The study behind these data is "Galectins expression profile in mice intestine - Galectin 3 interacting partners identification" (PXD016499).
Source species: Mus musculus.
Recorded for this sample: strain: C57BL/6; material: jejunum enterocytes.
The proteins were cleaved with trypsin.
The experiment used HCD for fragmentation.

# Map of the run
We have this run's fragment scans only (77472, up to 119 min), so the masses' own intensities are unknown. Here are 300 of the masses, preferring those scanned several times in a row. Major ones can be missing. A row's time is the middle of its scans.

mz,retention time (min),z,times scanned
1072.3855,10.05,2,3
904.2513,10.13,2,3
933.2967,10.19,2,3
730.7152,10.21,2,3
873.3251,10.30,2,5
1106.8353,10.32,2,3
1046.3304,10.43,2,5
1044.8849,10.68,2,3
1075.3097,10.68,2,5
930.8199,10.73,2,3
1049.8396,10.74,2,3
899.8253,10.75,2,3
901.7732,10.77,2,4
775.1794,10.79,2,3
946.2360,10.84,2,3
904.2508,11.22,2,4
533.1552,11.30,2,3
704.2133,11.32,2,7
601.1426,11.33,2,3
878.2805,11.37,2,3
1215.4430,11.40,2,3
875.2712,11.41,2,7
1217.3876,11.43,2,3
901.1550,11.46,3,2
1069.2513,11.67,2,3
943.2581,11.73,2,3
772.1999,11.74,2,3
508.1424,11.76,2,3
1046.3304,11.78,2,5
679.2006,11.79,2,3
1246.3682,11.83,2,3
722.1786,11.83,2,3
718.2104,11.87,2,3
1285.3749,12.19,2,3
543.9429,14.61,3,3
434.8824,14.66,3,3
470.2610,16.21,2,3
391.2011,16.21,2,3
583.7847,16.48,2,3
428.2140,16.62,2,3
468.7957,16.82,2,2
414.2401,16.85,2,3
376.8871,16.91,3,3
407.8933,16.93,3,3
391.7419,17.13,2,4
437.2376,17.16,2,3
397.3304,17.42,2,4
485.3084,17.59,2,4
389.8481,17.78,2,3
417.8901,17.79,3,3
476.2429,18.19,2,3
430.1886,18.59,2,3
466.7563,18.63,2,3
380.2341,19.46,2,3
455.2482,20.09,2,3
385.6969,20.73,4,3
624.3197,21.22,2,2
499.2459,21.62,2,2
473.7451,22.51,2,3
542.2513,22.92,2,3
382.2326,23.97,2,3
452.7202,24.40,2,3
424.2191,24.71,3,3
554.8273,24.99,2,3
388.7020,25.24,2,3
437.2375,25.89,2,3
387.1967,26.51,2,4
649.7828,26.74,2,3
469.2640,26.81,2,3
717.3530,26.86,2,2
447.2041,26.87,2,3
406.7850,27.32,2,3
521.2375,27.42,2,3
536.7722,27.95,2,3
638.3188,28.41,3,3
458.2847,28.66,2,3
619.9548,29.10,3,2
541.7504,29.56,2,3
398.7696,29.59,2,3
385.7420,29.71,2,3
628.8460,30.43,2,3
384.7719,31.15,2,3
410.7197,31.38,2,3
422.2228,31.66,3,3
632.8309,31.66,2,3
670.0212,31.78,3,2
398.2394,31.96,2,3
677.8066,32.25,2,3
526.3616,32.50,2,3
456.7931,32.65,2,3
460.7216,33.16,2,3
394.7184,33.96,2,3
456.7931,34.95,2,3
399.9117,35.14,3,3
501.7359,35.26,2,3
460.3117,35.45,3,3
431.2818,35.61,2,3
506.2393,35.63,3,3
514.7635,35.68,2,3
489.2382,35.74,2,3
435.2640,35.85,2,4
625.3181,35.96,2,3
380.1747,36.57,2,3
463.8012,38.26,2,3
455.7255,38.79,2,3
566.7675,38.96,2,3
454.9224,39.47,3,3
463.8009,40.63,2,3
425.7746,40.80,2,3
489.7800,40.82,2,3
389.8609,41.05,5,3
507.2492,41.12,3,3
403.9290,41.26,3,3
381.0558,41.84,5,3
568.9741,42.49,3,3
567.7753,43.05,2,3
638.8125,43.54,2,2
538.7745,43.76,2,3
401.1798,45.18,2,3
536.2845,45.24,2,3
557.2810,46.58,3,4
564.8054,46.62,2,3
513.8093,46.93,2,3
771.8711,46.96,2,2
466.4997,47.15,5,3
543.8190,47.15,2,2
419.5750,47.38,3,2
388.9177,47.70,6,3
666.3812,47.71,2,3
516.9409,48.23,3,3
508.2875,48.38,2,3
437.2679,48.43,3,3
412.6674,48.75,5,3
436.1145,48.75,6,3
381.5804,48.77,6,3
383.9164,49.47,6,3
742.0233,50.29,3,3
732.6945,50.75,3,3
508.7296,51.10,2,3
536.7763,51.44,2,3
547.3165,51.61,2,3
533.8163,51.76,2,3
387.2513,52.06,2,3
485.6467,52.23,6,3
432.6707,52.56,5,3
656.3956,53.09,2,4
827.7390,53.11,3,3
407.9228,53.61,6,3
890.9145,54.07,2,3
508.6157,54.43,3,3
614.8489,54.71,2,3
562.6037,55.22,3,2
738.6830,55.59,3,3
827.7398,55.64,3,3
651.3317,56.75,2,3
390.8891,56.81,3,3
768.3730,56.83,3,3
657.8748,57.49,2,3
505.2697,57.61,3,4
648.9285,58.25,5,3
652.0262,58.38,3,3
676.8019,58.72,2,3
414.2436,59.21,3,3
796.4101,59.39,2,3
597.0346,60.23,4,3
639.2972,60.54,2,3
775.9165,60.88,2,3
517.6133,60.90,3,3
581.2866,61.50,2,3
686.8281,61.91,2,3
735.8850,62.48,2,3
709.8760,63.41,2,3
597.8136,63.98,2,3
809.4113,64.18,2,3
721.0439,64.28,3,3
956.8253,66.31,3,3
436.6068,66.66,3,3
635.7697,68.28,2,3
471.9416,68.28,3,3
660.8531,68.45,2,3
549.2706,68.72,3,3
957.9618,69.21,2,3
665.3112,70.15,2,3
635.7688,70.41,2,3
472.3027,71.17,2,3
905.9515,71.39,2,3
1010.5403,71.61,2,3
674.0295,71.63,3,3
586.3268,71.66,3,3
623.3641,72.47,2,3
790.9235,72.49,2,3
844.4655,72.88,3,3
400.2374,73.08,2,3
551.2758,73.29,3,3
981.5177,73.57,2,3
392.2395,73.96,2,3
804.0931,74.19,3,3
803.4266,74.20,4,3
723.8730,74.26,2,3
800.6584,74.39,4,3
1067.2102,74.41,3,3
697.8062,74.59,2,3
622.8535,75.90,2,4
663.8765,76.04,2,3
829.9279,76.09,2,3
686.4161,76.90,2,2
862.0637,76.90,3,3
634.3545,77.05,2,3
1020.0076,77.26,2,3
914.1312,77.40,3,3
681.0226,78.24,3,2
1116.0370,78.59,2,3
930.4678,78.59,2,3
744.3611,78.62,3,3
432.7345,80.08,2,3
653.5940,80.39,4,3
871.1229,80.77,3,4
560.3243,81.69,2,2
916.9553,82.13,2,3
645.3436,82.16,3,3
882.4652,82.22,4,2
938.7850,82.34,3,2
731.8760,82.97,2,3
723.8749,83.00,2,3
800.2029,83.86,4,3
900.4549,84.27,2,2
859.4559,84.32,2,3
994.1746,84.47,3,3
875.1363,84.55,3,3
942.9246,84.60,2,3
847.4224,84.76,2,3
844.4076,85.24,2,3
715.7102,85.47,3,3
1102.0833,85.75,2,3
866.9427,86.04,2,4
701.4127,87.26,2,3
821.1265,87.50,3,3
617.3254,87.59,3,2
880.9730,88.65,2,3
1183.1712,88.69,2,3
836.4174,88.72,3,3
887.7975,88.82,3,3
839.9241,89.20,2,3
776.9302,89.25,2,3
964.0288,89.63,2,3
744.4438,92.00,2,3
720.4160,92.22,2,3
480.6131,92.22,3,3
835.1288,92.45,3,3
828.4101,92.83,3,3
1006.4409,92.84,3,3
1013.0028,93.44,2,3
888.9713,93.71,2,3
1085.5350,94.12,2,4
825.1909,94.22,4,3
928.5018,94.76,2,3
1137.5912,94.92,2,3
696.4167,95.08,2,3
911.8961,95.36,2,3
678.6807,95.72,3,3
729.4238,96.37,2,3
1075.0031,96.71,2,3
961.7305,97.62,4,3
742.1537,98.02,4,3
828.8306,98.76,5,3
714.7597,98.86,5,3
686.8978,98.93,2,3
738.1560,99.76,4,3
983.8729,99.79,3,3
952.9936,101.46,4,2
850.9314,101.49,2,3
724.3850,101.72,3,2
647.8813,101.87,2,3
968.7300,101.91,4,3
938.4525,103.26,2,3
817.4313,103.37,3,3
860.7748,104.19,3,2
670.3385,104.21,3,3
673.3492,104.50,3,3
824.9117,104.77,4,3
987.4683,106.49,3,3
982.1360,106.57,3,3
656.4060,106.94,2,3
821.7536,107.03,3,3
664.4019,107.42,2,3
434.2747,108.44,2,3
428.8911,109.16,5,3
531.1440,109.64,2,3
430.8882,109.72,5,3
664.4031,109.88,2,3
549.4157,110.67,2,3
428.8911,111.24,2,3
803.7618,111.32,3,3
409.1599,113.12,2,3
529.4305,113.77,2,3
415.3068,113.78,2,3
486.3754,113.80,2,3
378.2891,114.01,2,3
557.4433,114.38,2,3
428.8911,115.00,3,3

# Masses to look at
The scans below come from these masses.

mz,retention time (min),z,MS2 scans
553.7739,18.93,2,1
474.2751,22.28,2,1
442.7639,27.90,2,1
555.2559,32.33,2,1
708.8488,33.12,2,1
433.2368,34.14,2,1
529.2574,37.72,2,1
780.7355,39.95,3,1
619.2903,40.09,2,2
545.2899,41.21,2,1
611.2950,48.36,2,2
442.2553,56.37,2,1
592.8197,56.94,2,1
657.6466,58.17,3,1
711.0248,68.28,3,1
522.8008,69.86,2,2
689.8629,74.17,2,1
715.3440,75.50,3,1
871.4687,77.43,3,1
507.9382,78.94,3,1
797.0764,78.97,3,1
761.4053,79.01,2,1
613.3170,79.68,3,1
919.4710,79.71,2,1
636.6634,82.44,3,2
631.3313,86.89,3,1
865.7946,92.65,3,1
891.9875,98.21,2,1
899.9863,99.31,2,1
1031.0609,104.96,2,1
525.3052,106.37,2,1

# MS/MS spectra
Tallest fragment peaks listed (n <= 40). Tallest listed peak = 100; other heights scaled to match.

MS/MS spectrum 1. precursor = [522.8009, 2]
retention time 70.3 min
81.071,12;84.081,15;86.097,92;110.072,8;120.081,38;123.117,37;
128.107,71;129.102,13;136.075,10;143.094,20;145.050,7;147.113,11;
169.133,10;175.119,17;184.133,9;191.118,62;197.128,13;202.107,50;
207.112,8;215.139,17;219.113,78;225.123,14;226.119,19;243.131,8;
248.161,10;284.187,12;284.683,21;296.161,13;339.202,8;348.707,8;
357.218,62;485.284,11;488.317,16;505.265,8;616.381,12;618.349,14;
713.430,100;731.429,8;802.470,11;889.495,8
Sequence: [Acetyl]-LSALLQETK (confidence 0.85)
Interpreted peaks:
imm K-NH3	84.08
imm L/I	86.10
a1	128.11
y1-H2O	129.10
y1	147.11
a2	215.14
b2-H2O	225.12
b2	243.13
y2	248.16
b3-H2O	296.16
y6-H2O^2+	357.22
y4	505.27
y5	618.35
y6-H2O	713.43
y6	731.43
y7	802.47
y8	889.50

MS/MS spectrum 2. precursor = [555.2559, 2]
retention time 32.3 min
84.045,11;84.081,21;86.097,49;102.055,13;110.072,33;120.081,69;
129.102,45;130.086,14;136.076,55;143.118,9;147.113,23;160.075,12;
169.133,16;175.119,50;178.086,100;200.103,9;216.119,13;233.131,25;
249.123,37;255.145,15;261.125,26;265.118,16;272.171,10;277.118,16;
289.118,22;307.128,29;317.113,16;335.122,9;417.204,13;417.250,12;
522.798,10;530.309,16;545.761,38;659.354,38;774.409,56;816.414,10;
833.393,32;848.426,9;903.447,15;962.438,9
Sequence: unknown

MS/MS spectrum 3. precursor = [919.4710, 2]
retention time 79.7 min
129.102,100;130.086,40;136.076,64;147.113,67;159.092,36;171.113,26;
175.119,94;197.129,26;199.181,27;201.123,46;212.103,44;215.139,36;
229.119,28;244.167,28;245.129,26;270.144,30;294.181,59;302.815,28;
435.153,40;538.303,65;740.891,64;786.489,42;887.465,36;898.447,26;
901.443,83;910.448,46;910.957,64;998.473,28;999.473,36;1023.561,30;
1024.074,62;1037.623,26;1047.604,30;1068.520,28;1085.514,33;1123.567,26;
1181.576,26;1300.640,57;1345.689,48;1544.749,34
Sequence: LEDLRETLENSPFFK (confidence 0.90)
Interpreted peaks:
y1-H2O	129.10
y1-NH3	130.09
y1	147.11
a2	215.14
y2	294.18
y4	538.30
y12^2+	740.89
parent-NH3^2+	910.96
b11	1300.64
b13	1544.75

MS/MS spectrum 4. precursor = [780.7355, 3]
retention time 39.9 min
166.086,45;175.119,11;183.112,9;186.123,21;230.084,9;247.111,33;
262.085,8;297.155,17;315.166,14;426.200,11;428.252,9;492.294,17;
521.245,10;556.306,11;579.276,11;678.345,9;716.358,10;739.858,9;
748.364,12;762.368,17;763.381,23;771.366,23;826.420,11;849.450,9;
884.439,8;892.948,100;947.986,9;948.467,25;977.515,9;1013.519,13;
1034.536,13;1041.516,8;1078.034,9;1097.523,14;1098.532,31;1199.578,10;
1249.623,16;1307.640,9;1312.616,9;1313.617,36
Sequence: GKELQPGSHVQSDKEIDAFVR (confidence 0.90)
Interpreted peaks:
y1	175.12
b2	186.12
b3-H2O	297.16
b3	315.17
b4	428.25
y4	492.29
b5	556.31
y13-H2O^2+	763.38
y7	849.45
y16-NH3^2+	884.44
y16^2+	892.95
y17-H2O^2+	947.99
y17-NH3^2+	948.47
y18^2+	1013.52
y19^2+	1078.03
y11	1307.64
Probably co-isolated: VM[Oxidation]NTGSQFVM[Oxidation]EGVK, 2+, precursor 779.86. Ions: b2 247.11, y5 579.28, y6 678.35, y10 1097.52, y12 1312.62

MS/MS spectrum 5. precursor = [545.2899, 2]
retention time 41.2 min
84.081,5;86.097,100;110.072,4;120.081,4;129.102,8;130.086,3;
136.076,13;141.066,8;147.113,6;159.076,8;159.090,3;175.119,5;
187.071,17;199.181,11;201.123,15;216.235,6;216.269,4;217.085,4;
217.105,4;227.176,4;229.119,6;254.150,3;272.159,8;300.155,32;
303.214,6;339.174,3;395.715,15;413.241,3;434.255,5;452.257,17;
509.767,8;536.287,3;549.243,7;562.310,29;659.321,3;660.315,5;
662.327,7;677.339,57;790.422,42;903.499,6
Sequence: ADILDQMRK (confidence 0.99)
Interpreted peaks:
imm K-NH3	84.08
imm L/I	86.10
y1-H2O	129.10
y1-NH3	130.09
y1	147.11
a2	159.08
b2	187.07
int. IL-CO	199.18
int. DI-CO	201.12
int. IL	227.18
int. DI	229.12
a3	272.16
b3	300.16
y2	303.21
y5^2+	339.17
y6^2+	395.72
b4	413.24
y3	434.26
y7^2+	452.26
y8^2+	509.77
parent-H2O^2+	536.29
y4	562.31
y5-NH3	660.32
y5	677.34
y6	790.42
y7	903.50

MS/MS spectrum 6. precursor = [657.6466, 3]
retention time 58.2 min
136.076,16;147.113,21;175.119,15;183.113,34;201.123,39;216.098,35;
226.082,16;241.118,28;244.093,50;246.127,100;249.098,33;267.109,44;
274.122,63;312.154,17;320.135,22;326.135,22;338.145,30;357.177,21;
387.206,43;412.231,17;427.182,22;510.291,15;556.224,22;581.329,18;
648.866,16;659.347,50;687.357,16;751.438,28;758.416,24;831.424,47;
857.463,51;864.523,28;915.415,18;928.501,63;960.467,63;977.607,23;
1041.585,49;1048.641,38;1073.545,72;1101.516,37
Sequence: EVDAGGDLISVSHLNDSDK (confidence 0.60)
Interpreted peaks:
y1	147.11
a2	201.12
b3-H2O	326.14
y8	915.42
y10	1101.52
Probably co-isolated: EHALLAYTLGVK, 2+, precursor 657.87. Ions: b2 267.11, b3 338.15, y7 751.44, y8 864.52, y9 977.61, y10 1048.64

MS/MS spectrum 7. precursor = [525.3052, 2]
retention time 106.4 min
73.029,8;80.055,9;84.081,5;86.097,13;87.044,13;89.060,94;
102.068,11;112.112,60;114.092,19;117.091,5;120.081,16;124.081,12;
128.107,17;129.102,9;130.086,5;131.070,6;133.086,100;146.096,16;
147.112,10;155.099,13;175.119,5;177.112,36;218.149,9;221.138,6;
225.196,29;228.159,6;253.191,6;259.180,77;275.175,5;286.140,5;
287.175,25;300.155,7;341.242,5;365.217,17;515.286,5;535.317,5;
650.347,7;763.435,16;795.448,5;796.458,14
Sequence: [Delta:H(2)C(2)]-FLLDAVFAK (confidence 0.85)
Interpreted peaks:
imm K-NH3	84.08
imm L/I	86.10
imm F	120.08
y1-H2O	129.10
y1-NH3	130.09
a1	146.10
y1	147.11
y2	218.15
a2	259.18
int. DAV	286.14
b2	287.18
int. LDA	300.16
y3	365.22
b4	515.29
y5	535.32
y6	650.35
y7	763.44

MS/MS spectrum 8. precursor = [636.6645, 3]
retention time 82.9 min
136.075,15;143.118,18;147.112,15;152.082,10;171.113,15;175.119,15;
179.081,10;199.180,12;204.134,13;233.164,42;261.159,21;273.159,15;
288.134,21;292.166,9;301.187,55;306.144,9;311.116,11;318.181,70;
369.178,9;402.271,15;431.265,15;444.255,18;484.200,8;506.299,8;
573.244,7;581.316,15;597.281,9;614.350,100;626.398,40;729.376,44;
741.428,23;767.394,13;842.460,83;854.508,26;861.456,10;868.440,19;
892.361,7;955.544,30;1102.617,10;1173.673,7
Sequence: [Delta:H(2)C(2)]-HM[Oxidation]YVFGDFKDVLIPGK (confidence 0.35)
Interpreted peaks:
imm Y	136.08
y1	147.11
y2	204.13
y3	301.19
b2	311.12
b4	573.24
b7	892.36

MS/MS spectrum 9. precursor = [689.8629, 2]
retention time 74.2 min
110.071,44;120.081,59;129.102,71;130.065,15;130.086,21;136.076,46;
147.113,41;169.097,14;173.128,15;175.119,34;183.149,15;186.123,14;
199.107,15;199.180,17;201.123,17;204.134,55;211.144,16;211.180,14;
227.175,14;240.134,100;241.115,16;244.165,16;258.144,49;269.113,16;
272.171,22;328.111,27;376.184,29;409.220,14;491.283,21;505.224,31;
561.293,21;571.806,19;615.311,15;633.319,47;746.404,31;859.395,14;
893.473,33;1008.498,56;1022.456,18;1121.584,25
Sequence: GSLLDFLKEGDGK (confidence 0.99)
Interpreted peaks:
imm F	120.08
y1-H2O	129.10
y1-NH3	130.09
y1	147.11
int. SL-CO	173.13
y2-H2O	186.12
int. LL-CO	199.18
int. SL	201.12
y2	204.13
int. LL	227.18
b3-H2O	240.13
b3	258.14
y4	376.18
y5	505.22
y10^2+	561.29
b6-H2O	615.31
b6	633.32
b7	746.40
y8	893.47
y9	1008.50
y10	1121.58

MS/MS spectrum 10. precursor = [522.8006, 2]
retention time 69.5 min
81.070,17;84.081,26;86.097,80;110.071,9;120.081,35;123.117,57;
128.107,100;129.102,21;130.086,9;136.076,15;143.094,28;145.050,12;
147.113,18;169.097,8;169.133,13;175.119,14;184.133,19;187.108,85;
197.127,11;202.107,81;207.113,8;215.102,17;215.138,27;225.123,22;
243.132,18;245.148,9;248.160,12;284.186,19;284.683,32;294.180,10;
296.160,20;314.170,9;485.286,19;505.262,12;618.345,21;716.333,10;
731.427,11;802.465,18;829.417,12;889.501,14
Same precursor as scan 1. The peaks in common include scan 1's b2, y1, y2, y4, y5, y6, y7 and y8.
Sequence: [Acetyl]-LSALLQETK (confidence 0.85)
Interpreted peaks:
imm K-NH3	84.08
imm L/I	86.10
a1	128.11
y1-H2O	129.10
y1-NH3	130.09
y1	147.11
a2	215.14
b2-H2O	225.12
b2	243.13
y2	248.16
b3-H2O	296.16
b3	314.17
y4	505.26
y5	618.35
y6	731.43
y7	802.47
y8	889.50

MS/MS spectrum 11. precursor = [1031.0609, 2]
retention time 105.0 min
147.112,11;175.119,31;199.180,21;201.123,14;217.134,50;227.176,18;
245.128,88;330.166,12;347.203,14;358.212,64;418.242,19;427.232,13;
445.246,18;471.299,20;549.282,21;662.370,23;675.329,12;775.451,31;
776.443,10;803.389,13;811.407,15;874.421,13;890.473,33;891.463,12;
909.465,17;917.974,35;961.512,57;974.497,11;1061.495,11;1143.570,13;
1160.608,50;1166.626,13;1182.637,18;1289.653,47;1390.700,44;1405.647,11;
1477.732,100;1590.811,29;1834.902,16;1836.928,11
Sequence: ILPFLSTEQAADILMATAR (confidence 0.99)
Interpreted peaks:
y1	175.12
a2	199.18
int. LS	201.12
int. PF-CO	217.13
b2	227.18
int. PF	245.13
y3	347.20
int. LPF	358.21
y4	418.24
int. PFLS	445.25
b4	471.30
y5	549.28
y6	662.37
y7	775.45
y8	890.47
y17-NH3^2+	909.47
y17^2+	917.97
y9	961.51
y11-NH3	1143.57
y11	1160.61
y12	1289.65
y13	1390.70
y14	1477.73
y15	1590.81

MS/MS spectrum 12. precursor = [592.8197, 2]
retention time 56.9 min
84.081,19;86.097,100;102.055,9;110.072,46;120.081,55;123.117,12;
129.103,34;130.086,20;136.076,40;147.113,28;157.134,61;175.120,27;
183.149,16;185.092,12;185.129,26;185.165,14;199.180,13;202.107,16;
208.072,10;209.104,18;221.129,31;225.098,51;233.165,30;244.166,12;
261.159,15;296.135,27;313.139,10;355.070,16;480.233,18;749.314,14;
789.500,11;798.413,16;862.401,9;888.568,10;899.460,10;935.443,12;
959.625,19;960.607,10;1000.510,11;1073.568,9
Sequence: ALTTYNNFLK (confidence 0.90)
Interpreted peaks:
imm K-NH3	84.08
imm L/I	86.10
imm F	120.08
y1-H2O	129.10
y1-NH3	130.09
imm Y	136.08
y1	147.11
a2	157.13
b2	185.13
int. FL-CO	233.17
int. FL	261.16
y6	798.41
y7	899.46
y8	1000.51

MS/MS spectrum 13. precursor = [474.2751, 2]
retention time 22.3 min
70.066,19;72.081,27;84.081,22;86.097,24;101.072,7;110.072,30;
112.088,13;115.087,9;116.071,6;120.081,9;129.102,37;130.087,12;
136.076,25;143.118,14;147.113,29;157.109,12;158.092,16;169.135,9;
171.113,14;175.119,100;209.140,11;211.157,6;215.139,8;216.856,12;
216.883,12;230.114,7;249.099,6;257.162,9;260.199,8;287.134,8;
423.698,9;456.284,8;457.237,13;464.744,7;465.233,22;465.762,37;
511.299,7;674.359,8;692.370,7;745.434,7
Sequence: RVSPAYVR (confidence 0.95)
Interpreted peaks:
imm P	70.07
imm V	72.08
imm R-NH3	112.09
imm Y	136.08
y1-H2O	157.11
y1-NH3	158.09
y1	175.12
y2-NH3	257.16
parent-NH3^2+	465.76
b5	511.30
b6	674.36
y6	692.37

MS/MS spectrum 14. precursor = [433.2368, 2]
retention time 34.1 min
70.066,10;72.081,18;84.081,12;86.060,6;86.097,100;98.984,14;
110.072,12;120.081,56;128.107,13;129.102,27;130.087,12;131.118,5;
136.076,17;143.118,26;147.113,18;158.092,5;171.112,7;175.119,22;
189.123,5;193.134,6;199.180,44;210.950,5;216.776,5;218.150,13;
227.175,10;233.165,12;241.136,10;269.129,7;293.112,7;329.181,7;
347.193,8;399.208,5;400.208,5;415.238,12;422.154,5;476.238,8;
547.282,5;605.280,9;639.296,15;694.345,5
Sequence: LLYEEAK (confidence 0.99)
Interpreted peaks:
imm K-NH3	84.08
imm L/I	86.10
y1-H2O	129.10
y1-NH3	130.09
imm Y	136.08
y1	147.11
a2	199.18
y2	218.15
b2	227.18
int. YE	293.11
y3-H2O	329.18
y3	347.19
int. YEE	422.15
y4	476.24
y5	639.30

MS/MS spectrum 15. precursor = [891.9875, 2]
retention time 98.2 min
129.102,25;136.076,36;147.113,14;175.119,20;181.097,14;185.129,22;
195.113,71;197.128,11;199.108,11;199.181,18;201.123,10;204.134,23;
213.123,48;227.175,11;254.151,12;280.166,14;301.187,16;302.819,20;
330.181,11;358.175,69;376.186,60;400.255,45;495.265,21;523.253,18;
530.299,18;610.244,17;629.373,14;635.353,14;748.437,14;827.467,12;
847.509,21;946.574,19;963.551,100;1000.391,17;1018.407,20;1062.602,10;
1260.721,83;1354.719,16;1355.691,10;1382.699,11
Sequence: [Delta:H(2)C(2)]-VSYFPTVPGVYIVSTK (confidence 0.40)
Interpreted peaks:
y1-H2O	129.10
imm Y	136.08
y1	147.11
int. PT-H2O	181.10
a2	185.13
b2-H2O	195.11
int. VP	197.13
int. PT	199.11
int. TV	201.12
b2	213.12
int. VPG	254.15
b3-H2O	358.18
b3	376.19
b4	523.25
int. PGVYI	530.30
y9	963.55
y12	1260.72

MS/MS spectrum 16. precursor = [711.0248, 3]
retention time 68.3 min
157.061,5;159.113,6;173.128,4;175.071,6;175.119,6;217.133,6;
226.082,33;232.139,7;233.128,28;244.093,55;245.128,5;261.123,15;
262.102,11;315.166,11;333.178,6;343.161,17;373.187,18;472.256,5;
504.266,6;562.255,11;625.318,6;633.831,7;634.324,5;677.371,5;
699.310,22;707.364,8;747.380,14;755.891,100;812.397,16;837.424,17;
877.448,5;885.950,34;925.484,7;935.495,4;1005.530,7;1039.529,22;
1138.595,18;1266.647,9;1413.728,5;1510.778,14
Sequence: SSSVPYPFQVNLLHNSEGR (confidence 0.99)
Interpreted peaks:
b2-H2O	157.06
b2	175.07
y1	175.12
int. PF-CO	217.13
y2	232.14
int. PY-CO	233.13
b3-H2O	244.09
int. PF	245.13
int. PY	261.12
b3	262.10
b4-H2O	343.16
int. PFQ	373.19
int. PFQV	472.26
y5	562.26
y11-NH3^2+	625.32
y11^2+	633.83
y6	699.31
y12^2+	707.36
y13-NH3^2+	747.38
y13^2+	755.89
y7	812.40
y14^2+	837.42
b16^2+	885.95
y8	925.48
y16^2+	935.50
y9	1039.53
y10	1138.60
y11	1266.65
y12	1413.73
y13	1510.78

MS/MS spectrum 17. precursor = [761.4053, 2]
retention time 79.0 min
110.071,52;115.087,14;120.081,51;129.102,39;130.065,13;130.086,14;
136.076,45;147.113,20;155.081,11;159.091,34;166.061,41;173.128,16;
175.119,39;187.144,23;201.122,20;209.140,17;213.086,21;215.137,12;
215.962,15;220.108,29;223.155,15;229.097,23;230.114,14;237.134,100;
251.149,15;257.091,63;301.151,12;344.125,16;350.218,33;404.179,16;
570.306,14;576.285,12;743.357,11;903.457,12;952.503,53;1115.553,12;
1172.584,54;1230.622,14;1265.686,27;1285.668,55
Sequence: VHLGYPWFFVTR (confidence 0.90)
Interpreted peaks:
imm H	110.07
imm F	120.08
imm Y	136.08
imm W	159.09
int. VT-CO	173.13
y1	175.12
int. VT	201.12
a2	209.14
int. HL-CO	223.16
b2	237.13
int. HL	251.15
b3	350.22
b5	570.31
y7	952.50
y9	1172.58
y10	1285.67

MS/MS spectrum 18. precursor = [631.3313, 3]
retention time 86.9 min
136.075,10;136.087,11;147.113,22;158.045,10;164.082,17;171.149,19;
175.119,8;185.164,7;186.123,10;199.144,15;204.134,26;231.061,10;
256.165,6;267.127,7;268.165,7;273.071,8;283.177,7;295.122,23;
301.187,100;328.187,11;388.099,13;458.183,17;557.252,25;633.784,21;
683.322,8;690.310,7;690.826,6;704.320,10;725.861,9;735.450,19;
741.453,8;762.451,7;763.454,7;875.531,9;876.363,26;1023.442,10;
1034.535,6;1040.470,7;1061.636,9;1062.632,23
Sequence: [Delta:H(2)C(2)]-HMYVFGDFKDVLIPGK (confidence 0.90)
Interpreted peaks:
imm Y	136.08
a1	136.09
y1	147.11
b1	164.08
y2-H2O	186.12
y2	204.13
a2	267.13
int. IPG	268.17
y3-H2O	283.18
b2	295.12
y3	301.19
int. DVL	328.19
b3	458.18
b4	557.25
b10^2+	633.78
b11^2+	683.32
b5	704.32
y7	741.45
b7	876.36
b8	1023.44

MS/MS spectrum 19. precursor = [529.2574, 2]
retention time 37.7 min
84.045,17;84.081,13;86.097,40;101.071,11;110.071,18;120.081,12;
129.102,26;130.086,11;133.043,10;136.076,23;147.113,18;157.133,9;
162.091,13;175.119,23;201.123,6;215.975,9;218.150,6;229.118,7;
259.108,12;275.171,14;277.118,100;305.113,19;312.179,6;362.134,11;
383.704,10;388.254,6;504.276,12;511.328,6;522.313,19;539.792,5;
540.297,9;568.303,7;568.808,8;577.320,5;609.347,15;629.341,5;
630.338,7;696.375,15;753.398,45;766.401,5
Sequence: [Delta:H(2)C(2)]-DYGSSPLHR (confidence 0.80)
Interpreted peaks:
imm L/I	86.10
imm H	110.07
imm Y	136.08
y1	175.12
a2	277.12
b2	305.11
y2	312.18
b3	362.13
y4	522.31
y5	609.35
y6	696.38
y7	753.40

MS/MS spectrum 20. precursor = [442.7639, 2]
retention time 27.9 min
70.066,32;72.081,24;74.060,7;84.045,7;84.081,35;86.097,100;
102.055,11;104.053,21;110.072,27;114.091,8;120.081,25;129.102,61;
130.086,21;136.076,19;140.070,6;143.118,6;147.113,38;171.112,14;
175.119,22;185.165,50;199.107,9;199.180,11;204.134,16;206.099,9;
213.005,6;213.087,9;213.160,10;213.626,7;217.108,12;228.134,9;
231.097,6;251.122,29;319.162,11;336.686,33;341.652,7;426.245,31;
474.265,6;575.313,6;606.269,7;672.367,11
Sequence: VIPTVNNK (confidence 0.98)
Interpreted peaks:
imm P	70.07
imm V	72.08
imm T	74.06
imm K-NH3	84.08
imm L/I	86.10
y1-H2O	129.10
y1-NH3	130.09
y1	147.11
int. PT-CO	171.11
a2	185.17
int. PT	199.11
b2	213.16
y6^2+	336.69
y4	474.27
y5	575.31
y6	672.37

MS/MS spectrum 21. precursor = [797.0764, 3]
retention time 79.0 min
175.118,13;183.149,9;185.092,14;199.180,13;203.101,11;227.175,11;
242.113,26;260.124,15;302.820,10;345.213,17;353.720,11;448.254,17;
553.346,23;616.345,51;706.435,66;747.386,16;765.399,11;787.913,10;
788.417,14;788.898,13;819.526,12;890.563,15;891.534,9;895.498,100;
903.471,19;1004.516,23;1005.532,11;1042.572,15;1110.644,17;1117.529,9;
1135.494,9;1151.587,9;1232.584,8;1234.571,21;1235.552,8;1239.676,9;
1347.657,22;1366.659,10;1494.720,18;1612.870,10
Sequence: GVDESGADRFTVLFPSGTPLPAR (confidence 0.90)
Interpreted peaks:
y1	175.12
int. PSG	242.11
y9^2+	448.25
y5	553.35
y9	895.50
y10	1042.57
b11	1135.49
b12	1234.57
b13	1347.66
b14	1494.72
Probably co-isolated: TTGIVMDSGDGVTHTVPIYEGYALPHAILR, 4+, precursor 796.66. Ions: b2 203.10, b3 260.12, y6 706.44, y7 819.53, y8 890.56, y10 1110.64

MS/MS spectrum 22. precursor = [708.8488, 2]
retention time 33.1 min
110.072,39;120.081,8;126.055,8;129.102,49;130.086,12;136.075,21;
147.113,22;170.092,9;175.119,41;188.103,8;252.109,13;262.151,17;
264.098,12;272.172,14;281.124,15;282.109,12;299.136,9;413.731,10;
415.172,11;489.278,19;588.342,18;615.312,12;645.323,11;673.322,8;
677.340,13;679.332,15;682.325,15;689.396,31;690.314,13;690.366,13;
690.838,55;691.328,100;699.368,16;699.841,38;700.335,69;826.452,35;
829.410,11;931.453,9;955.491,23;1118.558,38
Sequence: [Acetyl]-QQYEHTVQVSR (confidence 0.60)
Interpreted peaks:
imm H	110.07
imm Y	136.08
y1	175.12
y2	262.15
b2-H2O	281.12
b2-NH3	282.11
b2	299.14
y7^2+	413.73
y4	489.28
y5	588.34
y6	689.40
parent-H2O^2+	699.84
parent-NH3^2+	700.34
y7	826.45
y8	955.49
y9	1118.56

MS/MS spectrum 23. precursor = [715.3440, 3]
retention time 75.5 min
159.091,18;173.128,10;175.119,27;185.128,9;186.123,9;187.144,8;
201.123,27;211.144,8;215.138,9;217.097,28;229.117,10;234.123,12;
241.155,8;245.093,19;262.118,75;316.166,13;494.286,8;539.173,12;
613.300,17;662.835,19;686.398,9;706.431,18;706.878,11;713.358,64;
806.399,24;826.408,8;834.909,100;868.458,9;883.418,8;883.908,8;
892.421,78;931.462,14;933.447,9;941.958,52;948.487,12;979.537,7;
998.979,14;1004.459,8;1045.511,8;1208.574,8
Sequence: FNVDGWTVYNPVEEYRR (confidence 0.99)
Interpreted peaks:
imm W	159.09
int. TV-CO	173.13
y1	175.12
int. TV	201.12
int. VE	229.12
a2	234.12
b2-NH3	245.09
b2	262.12
y3	494.29
y9^2+	613.30
y10^2+	662.84
y11^2+	713.36
y12^2+	806.40
y13^2+	834.91
y14-H2O^2+	883.42
y14-NH3^2+	883.91
y14^2+	892.42
y7-NH3	931.46
y15-NH3^2+	933.45
y15^2+	941.96
y7	948.49
y16^2+	998.98
y8-NH3	1045.51
y9-NH3	1208.57

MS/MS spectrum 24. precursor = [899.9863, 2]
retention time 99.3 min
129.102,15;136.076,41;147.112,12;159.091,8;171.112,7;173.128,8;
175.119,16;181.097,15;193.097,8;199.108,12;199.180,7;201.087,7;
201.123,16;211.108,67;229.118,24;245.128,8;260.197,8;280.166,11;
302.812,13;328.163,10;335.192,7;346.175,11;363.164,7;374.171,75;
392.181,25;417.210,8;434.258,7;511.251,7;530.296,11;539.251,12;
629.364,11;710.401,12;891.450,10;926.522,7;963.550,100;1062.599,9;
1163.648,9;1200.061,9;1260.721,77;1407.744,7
Sequence: [Acetyl]-VSYFPTVPGVYIVSTK (confidence 0.90)
Interpreted peaks:
y1-H2O	129.10
imm Y	136.08
y1	147.11
int. PT-CO	171.11
int. PT-H2O	181.10
int. PT	199.11
a2	201.12
b2-H2O	211.11
b2	229.12
int. FP	245.13
int. FPT-H2O	328.16
y3	335.19
int. FPT	346.18
b3-H2O	374.17
b3	392.18
int. PGVY	417.21
y4	434.26
a4	511.25
int. PGVYI	530.30
b4	539.25
int. PGVYIV	629.36
y6	710.40
y9	963.55
y10	1062.60
y11	1163.65
y12	1260.72

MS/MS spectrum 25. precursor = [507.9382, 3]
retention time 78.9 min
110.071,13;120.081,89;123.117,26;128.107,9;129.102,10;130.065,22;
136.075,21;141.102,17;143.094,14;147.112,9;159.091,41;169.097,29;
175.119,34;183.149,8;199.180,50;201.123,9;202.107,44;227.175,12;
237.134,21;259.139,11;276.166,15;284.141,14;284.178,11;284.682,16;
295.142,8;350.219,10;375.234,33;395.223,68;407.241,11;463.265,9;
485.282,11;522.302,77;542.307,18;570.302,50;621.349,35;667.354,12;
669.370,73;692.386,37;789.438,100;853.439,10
The same neutral mass as scan 17, in a different charge state and at about the same time. Recurring here: scan 17's b2, b3, b5 and y1.
Sequence: VHLGYPWFFVTR (confidence 0.99)
Interpreted peaks:
imm H	110.07
imm F	120.08
imm Y	136.08
imm W	159.09
y1	175.12
int. VT	201.12
b2	237.13
y2-NH3	259.14
y2	276.17
int. PW	284.14
int. FF	295.14
b3	350.22
y3	375.23
b4	407.24
y4	522.30
a5	542.31
b5	570.30
b6	667.35
y5	669.37
b7	853.44

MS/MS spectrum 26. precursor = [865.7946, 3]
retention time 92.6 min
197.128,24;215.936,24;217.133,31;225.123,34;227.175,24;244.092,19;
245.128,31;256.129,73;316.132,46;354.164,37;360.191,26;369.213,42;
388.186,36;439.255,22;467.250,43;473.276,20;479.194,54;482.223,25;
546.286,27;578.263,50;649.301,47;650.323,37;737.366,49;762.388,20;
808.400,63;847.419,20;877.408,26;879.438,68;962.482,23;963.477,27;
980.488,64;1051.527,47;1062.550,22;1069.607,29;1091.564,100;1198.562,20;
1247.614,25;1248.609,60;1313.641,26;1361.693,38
Sequence: [Gln->pyro-Glu]-QLEILQLAQAQGLDPPSHHFELK (confidence 0.60)
Interpreted peaks:
a2	197.13
b2	225.12
b3	354.16
a4	439.26
b4	467.25
y9^2+	546.29
y9	1091.56

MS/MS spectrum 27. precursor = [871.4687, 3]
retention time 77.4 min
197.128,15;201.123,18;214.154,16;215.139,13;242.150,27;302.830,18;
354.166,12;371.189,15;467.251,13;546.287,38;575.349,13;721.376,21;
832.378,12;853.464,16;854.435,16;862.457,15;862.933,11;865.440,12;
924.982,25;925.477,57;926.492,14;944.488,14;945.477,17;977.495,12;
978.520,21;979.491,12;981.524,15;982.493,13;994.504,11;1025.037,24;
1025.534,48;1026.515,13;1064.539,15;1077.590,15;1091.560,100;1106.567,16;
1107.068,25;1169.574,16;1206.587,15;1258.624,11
Sequence: QLEILQLAQAQGLDPPSHHFELK (confidence 0.90)
Interpreted peaks:
a2	214.15
b2	242.15
b3-NH3	354.17
b3	371.19
b4-NH3	467.25
y9^2+	546.29
y17^2+	944.49
y8-NH3	977.50
y8	994.50
y9	1091.56
y10	1206.59

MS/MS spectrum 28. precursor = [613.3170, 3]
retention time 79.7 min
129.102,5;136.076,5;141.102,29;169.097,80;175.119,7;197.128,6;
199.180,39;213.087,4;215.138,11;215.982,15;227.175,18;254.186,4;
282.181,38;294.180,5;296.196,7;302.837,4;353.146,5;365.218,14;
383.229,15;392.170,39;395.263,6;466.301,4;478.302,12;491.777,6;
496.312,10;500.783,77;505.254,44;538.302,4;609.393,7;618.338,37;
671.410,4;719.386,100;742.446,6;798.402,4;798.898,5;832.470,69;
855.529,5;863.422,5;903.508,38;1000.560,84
Sequence: LEDLRETLENSPFFK (confidence 0.60)
Interpreted peaks:
y1-H2O	129.10
a2	215.14
y2	294.18
y4	538.30
y13^2+	798.40
y13^2+ M+1	798.90
Probably co-isolated: LLPAITILGC[Carbamidomethyl]R, 2+, precursor 613.87. Ions: y1 175.12, b2 227.18, y3 392.17, b4 395.26, y4 505.25, b6 609.39, y5 618.34, y6 719.39, y7 832.47, y8 903.51, y9 1000.56

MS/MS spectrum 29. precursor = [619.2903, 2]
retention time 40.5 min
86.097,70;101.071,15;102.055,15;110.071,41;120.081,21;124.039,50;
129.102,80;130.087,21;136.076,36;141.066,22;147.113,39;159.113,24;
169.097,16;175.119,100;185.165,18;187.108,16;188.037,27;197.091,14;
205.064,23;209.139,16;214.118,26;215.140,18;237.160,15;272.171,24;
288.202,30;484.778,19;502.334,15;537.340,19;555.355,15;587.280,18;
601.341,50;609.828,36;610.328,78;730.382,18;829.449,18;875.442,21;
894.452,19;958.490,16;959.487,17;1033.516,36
Sequence: GM[Oxidation]GTDEETLIR (confidence 0.99)
Interpreted peaks:
imm L/I	86.10
imm E	102.06
b2-CH4SO	141.07
y1	175.12
b2	205.06
y2	288.20
y4	502.33
y7	875.44
y8-H2O	958.49
y8-H2O M+1	959.49
y9	1033.52

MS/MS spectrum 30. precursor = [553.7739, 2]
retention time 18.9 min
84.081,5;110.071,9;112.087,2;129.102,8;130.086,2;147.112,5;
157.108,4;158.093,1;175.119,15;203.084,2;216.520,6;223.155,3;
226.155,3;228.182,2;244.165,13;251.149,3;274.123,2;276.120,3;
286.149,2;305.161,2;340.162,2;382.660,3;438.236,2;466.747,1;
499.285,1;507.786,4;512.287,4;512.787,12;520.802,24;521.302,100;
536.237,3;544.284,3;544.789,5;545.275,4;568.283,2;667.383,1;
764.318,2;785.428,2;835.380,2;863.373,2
Sequence: HLESC[Carbamidomethyl]HVPK (confidence 0.98)
Interpreted peaks:
imm K-NH3	84.08
imm H	110.07
y1-H2O	129.10
y1-NH3	130.09
y1	147.11
a2	223.16
y2-H2O	226.16
y2	244.17
b2	251.15
b6^2+	382.66
b6	764.32
a7	835.38
b7	863.37

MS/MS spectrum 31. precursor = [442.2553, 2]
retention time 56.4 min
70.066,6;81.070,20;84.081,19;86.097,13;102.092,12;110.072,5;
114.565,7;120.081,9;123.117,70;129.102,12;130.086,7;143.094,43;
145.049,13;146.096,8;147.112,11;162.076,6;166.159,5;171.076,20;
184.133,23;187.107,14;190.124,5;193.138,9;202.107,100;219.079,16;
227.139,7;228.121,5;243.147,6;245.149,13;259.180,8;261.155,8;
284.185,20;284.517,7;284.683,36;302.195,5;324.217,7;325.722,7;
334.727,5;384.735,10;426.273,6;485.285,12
Sequence: none found

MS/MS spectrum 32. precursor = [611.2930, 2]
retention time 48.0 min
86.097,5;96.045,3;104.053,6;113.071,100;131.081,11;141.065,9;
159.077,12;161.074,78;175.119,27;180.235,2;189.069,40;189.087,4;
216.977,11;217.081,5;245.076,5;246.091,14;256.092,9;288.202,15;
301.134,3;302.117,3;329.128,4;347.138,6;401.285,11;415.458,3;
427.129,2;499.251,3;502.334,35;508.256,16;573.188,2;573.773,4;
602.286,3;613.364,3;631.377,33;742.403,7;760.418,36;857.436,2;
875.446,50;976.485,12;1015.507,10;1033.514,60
Relative to scan 29, the neutral mass is about 15.99 Da lighter. Shared peaks include scan 29's y1, y2, y4, y7 and y9. Moved by the same mass: scan 29's b2 to 189.07.
Sequence: GMGTDEETLIR (confidence 0.99)
Interpreted peaks:
imm L/I	86.10
imm M	104.05
int. GT-CO	131.08
int. GT-H2O	141.07
int. GT	159.08
a2	161.07
y1	175.12
b2	189.07
int. TD-CO	189.09
int. TD	217.08
int. DE	245.08
b3	246.09
y2	288.20
b4-H2O	329.13
b4	347.14
y3	401.29
y4	502.33
y9-H2O^2+	508.26
y10-H2O^2+	573.77
parent-H2O^2+	602.29
y5-H2O	613.36
y5	631.38
y6-H2O	742.40
y6	760.42
y7-H2O	857.44
y7	875.45
y8	976.49
y9-H2O	1015.51
y9	1033.51

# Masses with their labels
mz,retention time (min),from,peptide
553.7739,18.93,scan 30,HLESC[Carbamidomethyl]HVPK
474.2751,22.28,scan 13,RVSPAYVR
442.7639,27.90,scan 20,VIPTVNNK
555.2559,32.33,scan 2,unlabelled
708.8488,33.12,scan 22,[Acetyl]-QQYEHTVQVSR (uncertain)
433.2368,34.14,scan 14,LLYEEAK
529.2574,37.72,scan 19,[Delta:H(2)C(2)]-DYGSSPLHR (uncertain)
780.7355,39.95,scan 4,GKELQPGSHVQSDKEIDAFVR
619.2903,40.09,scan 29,GM[Oxidation]GTDEETLIR
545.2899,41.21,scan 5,ADILDQMRK
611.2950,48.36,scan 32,GMGTDEETLIR
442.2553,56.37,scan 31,unlabelled
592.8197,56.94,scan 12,ALTTYNNFLK
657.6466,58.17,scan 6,EVDAGGDLISVSHLNDSDK (uncertain)
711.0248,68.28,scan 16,SSSVPYPFQVNLLHNSEGR
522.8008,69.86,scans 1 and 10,[Acetyl]-LSALLQETK
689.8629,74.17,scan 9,GSLLDFLKEGDGK
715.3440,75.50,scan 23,FNVDGWTVYNPVEEYRR
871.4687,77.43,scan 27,QLEILQLAQAQGLDPPSHHFELK
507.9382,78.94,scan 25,VHLGYPWFFVTR
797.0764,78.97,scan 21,GVDESGADRFTVLFPSGTPLPAR
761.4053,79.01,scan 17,VHLGYPWFFVTR
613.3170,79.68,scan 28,LEDLRETLENSPFFK (uncertain)
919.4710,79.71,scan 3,LEDLRETLENSPFFK
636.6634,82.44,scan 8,[Delta:H(2)C(2)]-HM[Oxidation]YVFGDFKDVLIPGK (only a guess)
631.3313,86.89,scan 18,[Delta:H(2)C(2)]-HMYVFGDFKDVLIPGK
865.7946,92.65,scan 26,[Gln->pyro-Glu]-QLEILQLAQAQGLDPPSHHFELK (uncertain)
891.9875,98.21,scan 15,[Delta:H(2)C(2)]-VSYFPTVPGVYIVSTK (only a guess)
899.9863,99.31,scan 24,[Acetyl]-VSYFPTVPGVYIVSTK
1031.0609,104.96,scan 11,ILPFLSTEQAADILMATAR
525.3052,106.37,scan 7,[Delta:H(2)C(2)]-FLLDAVFAK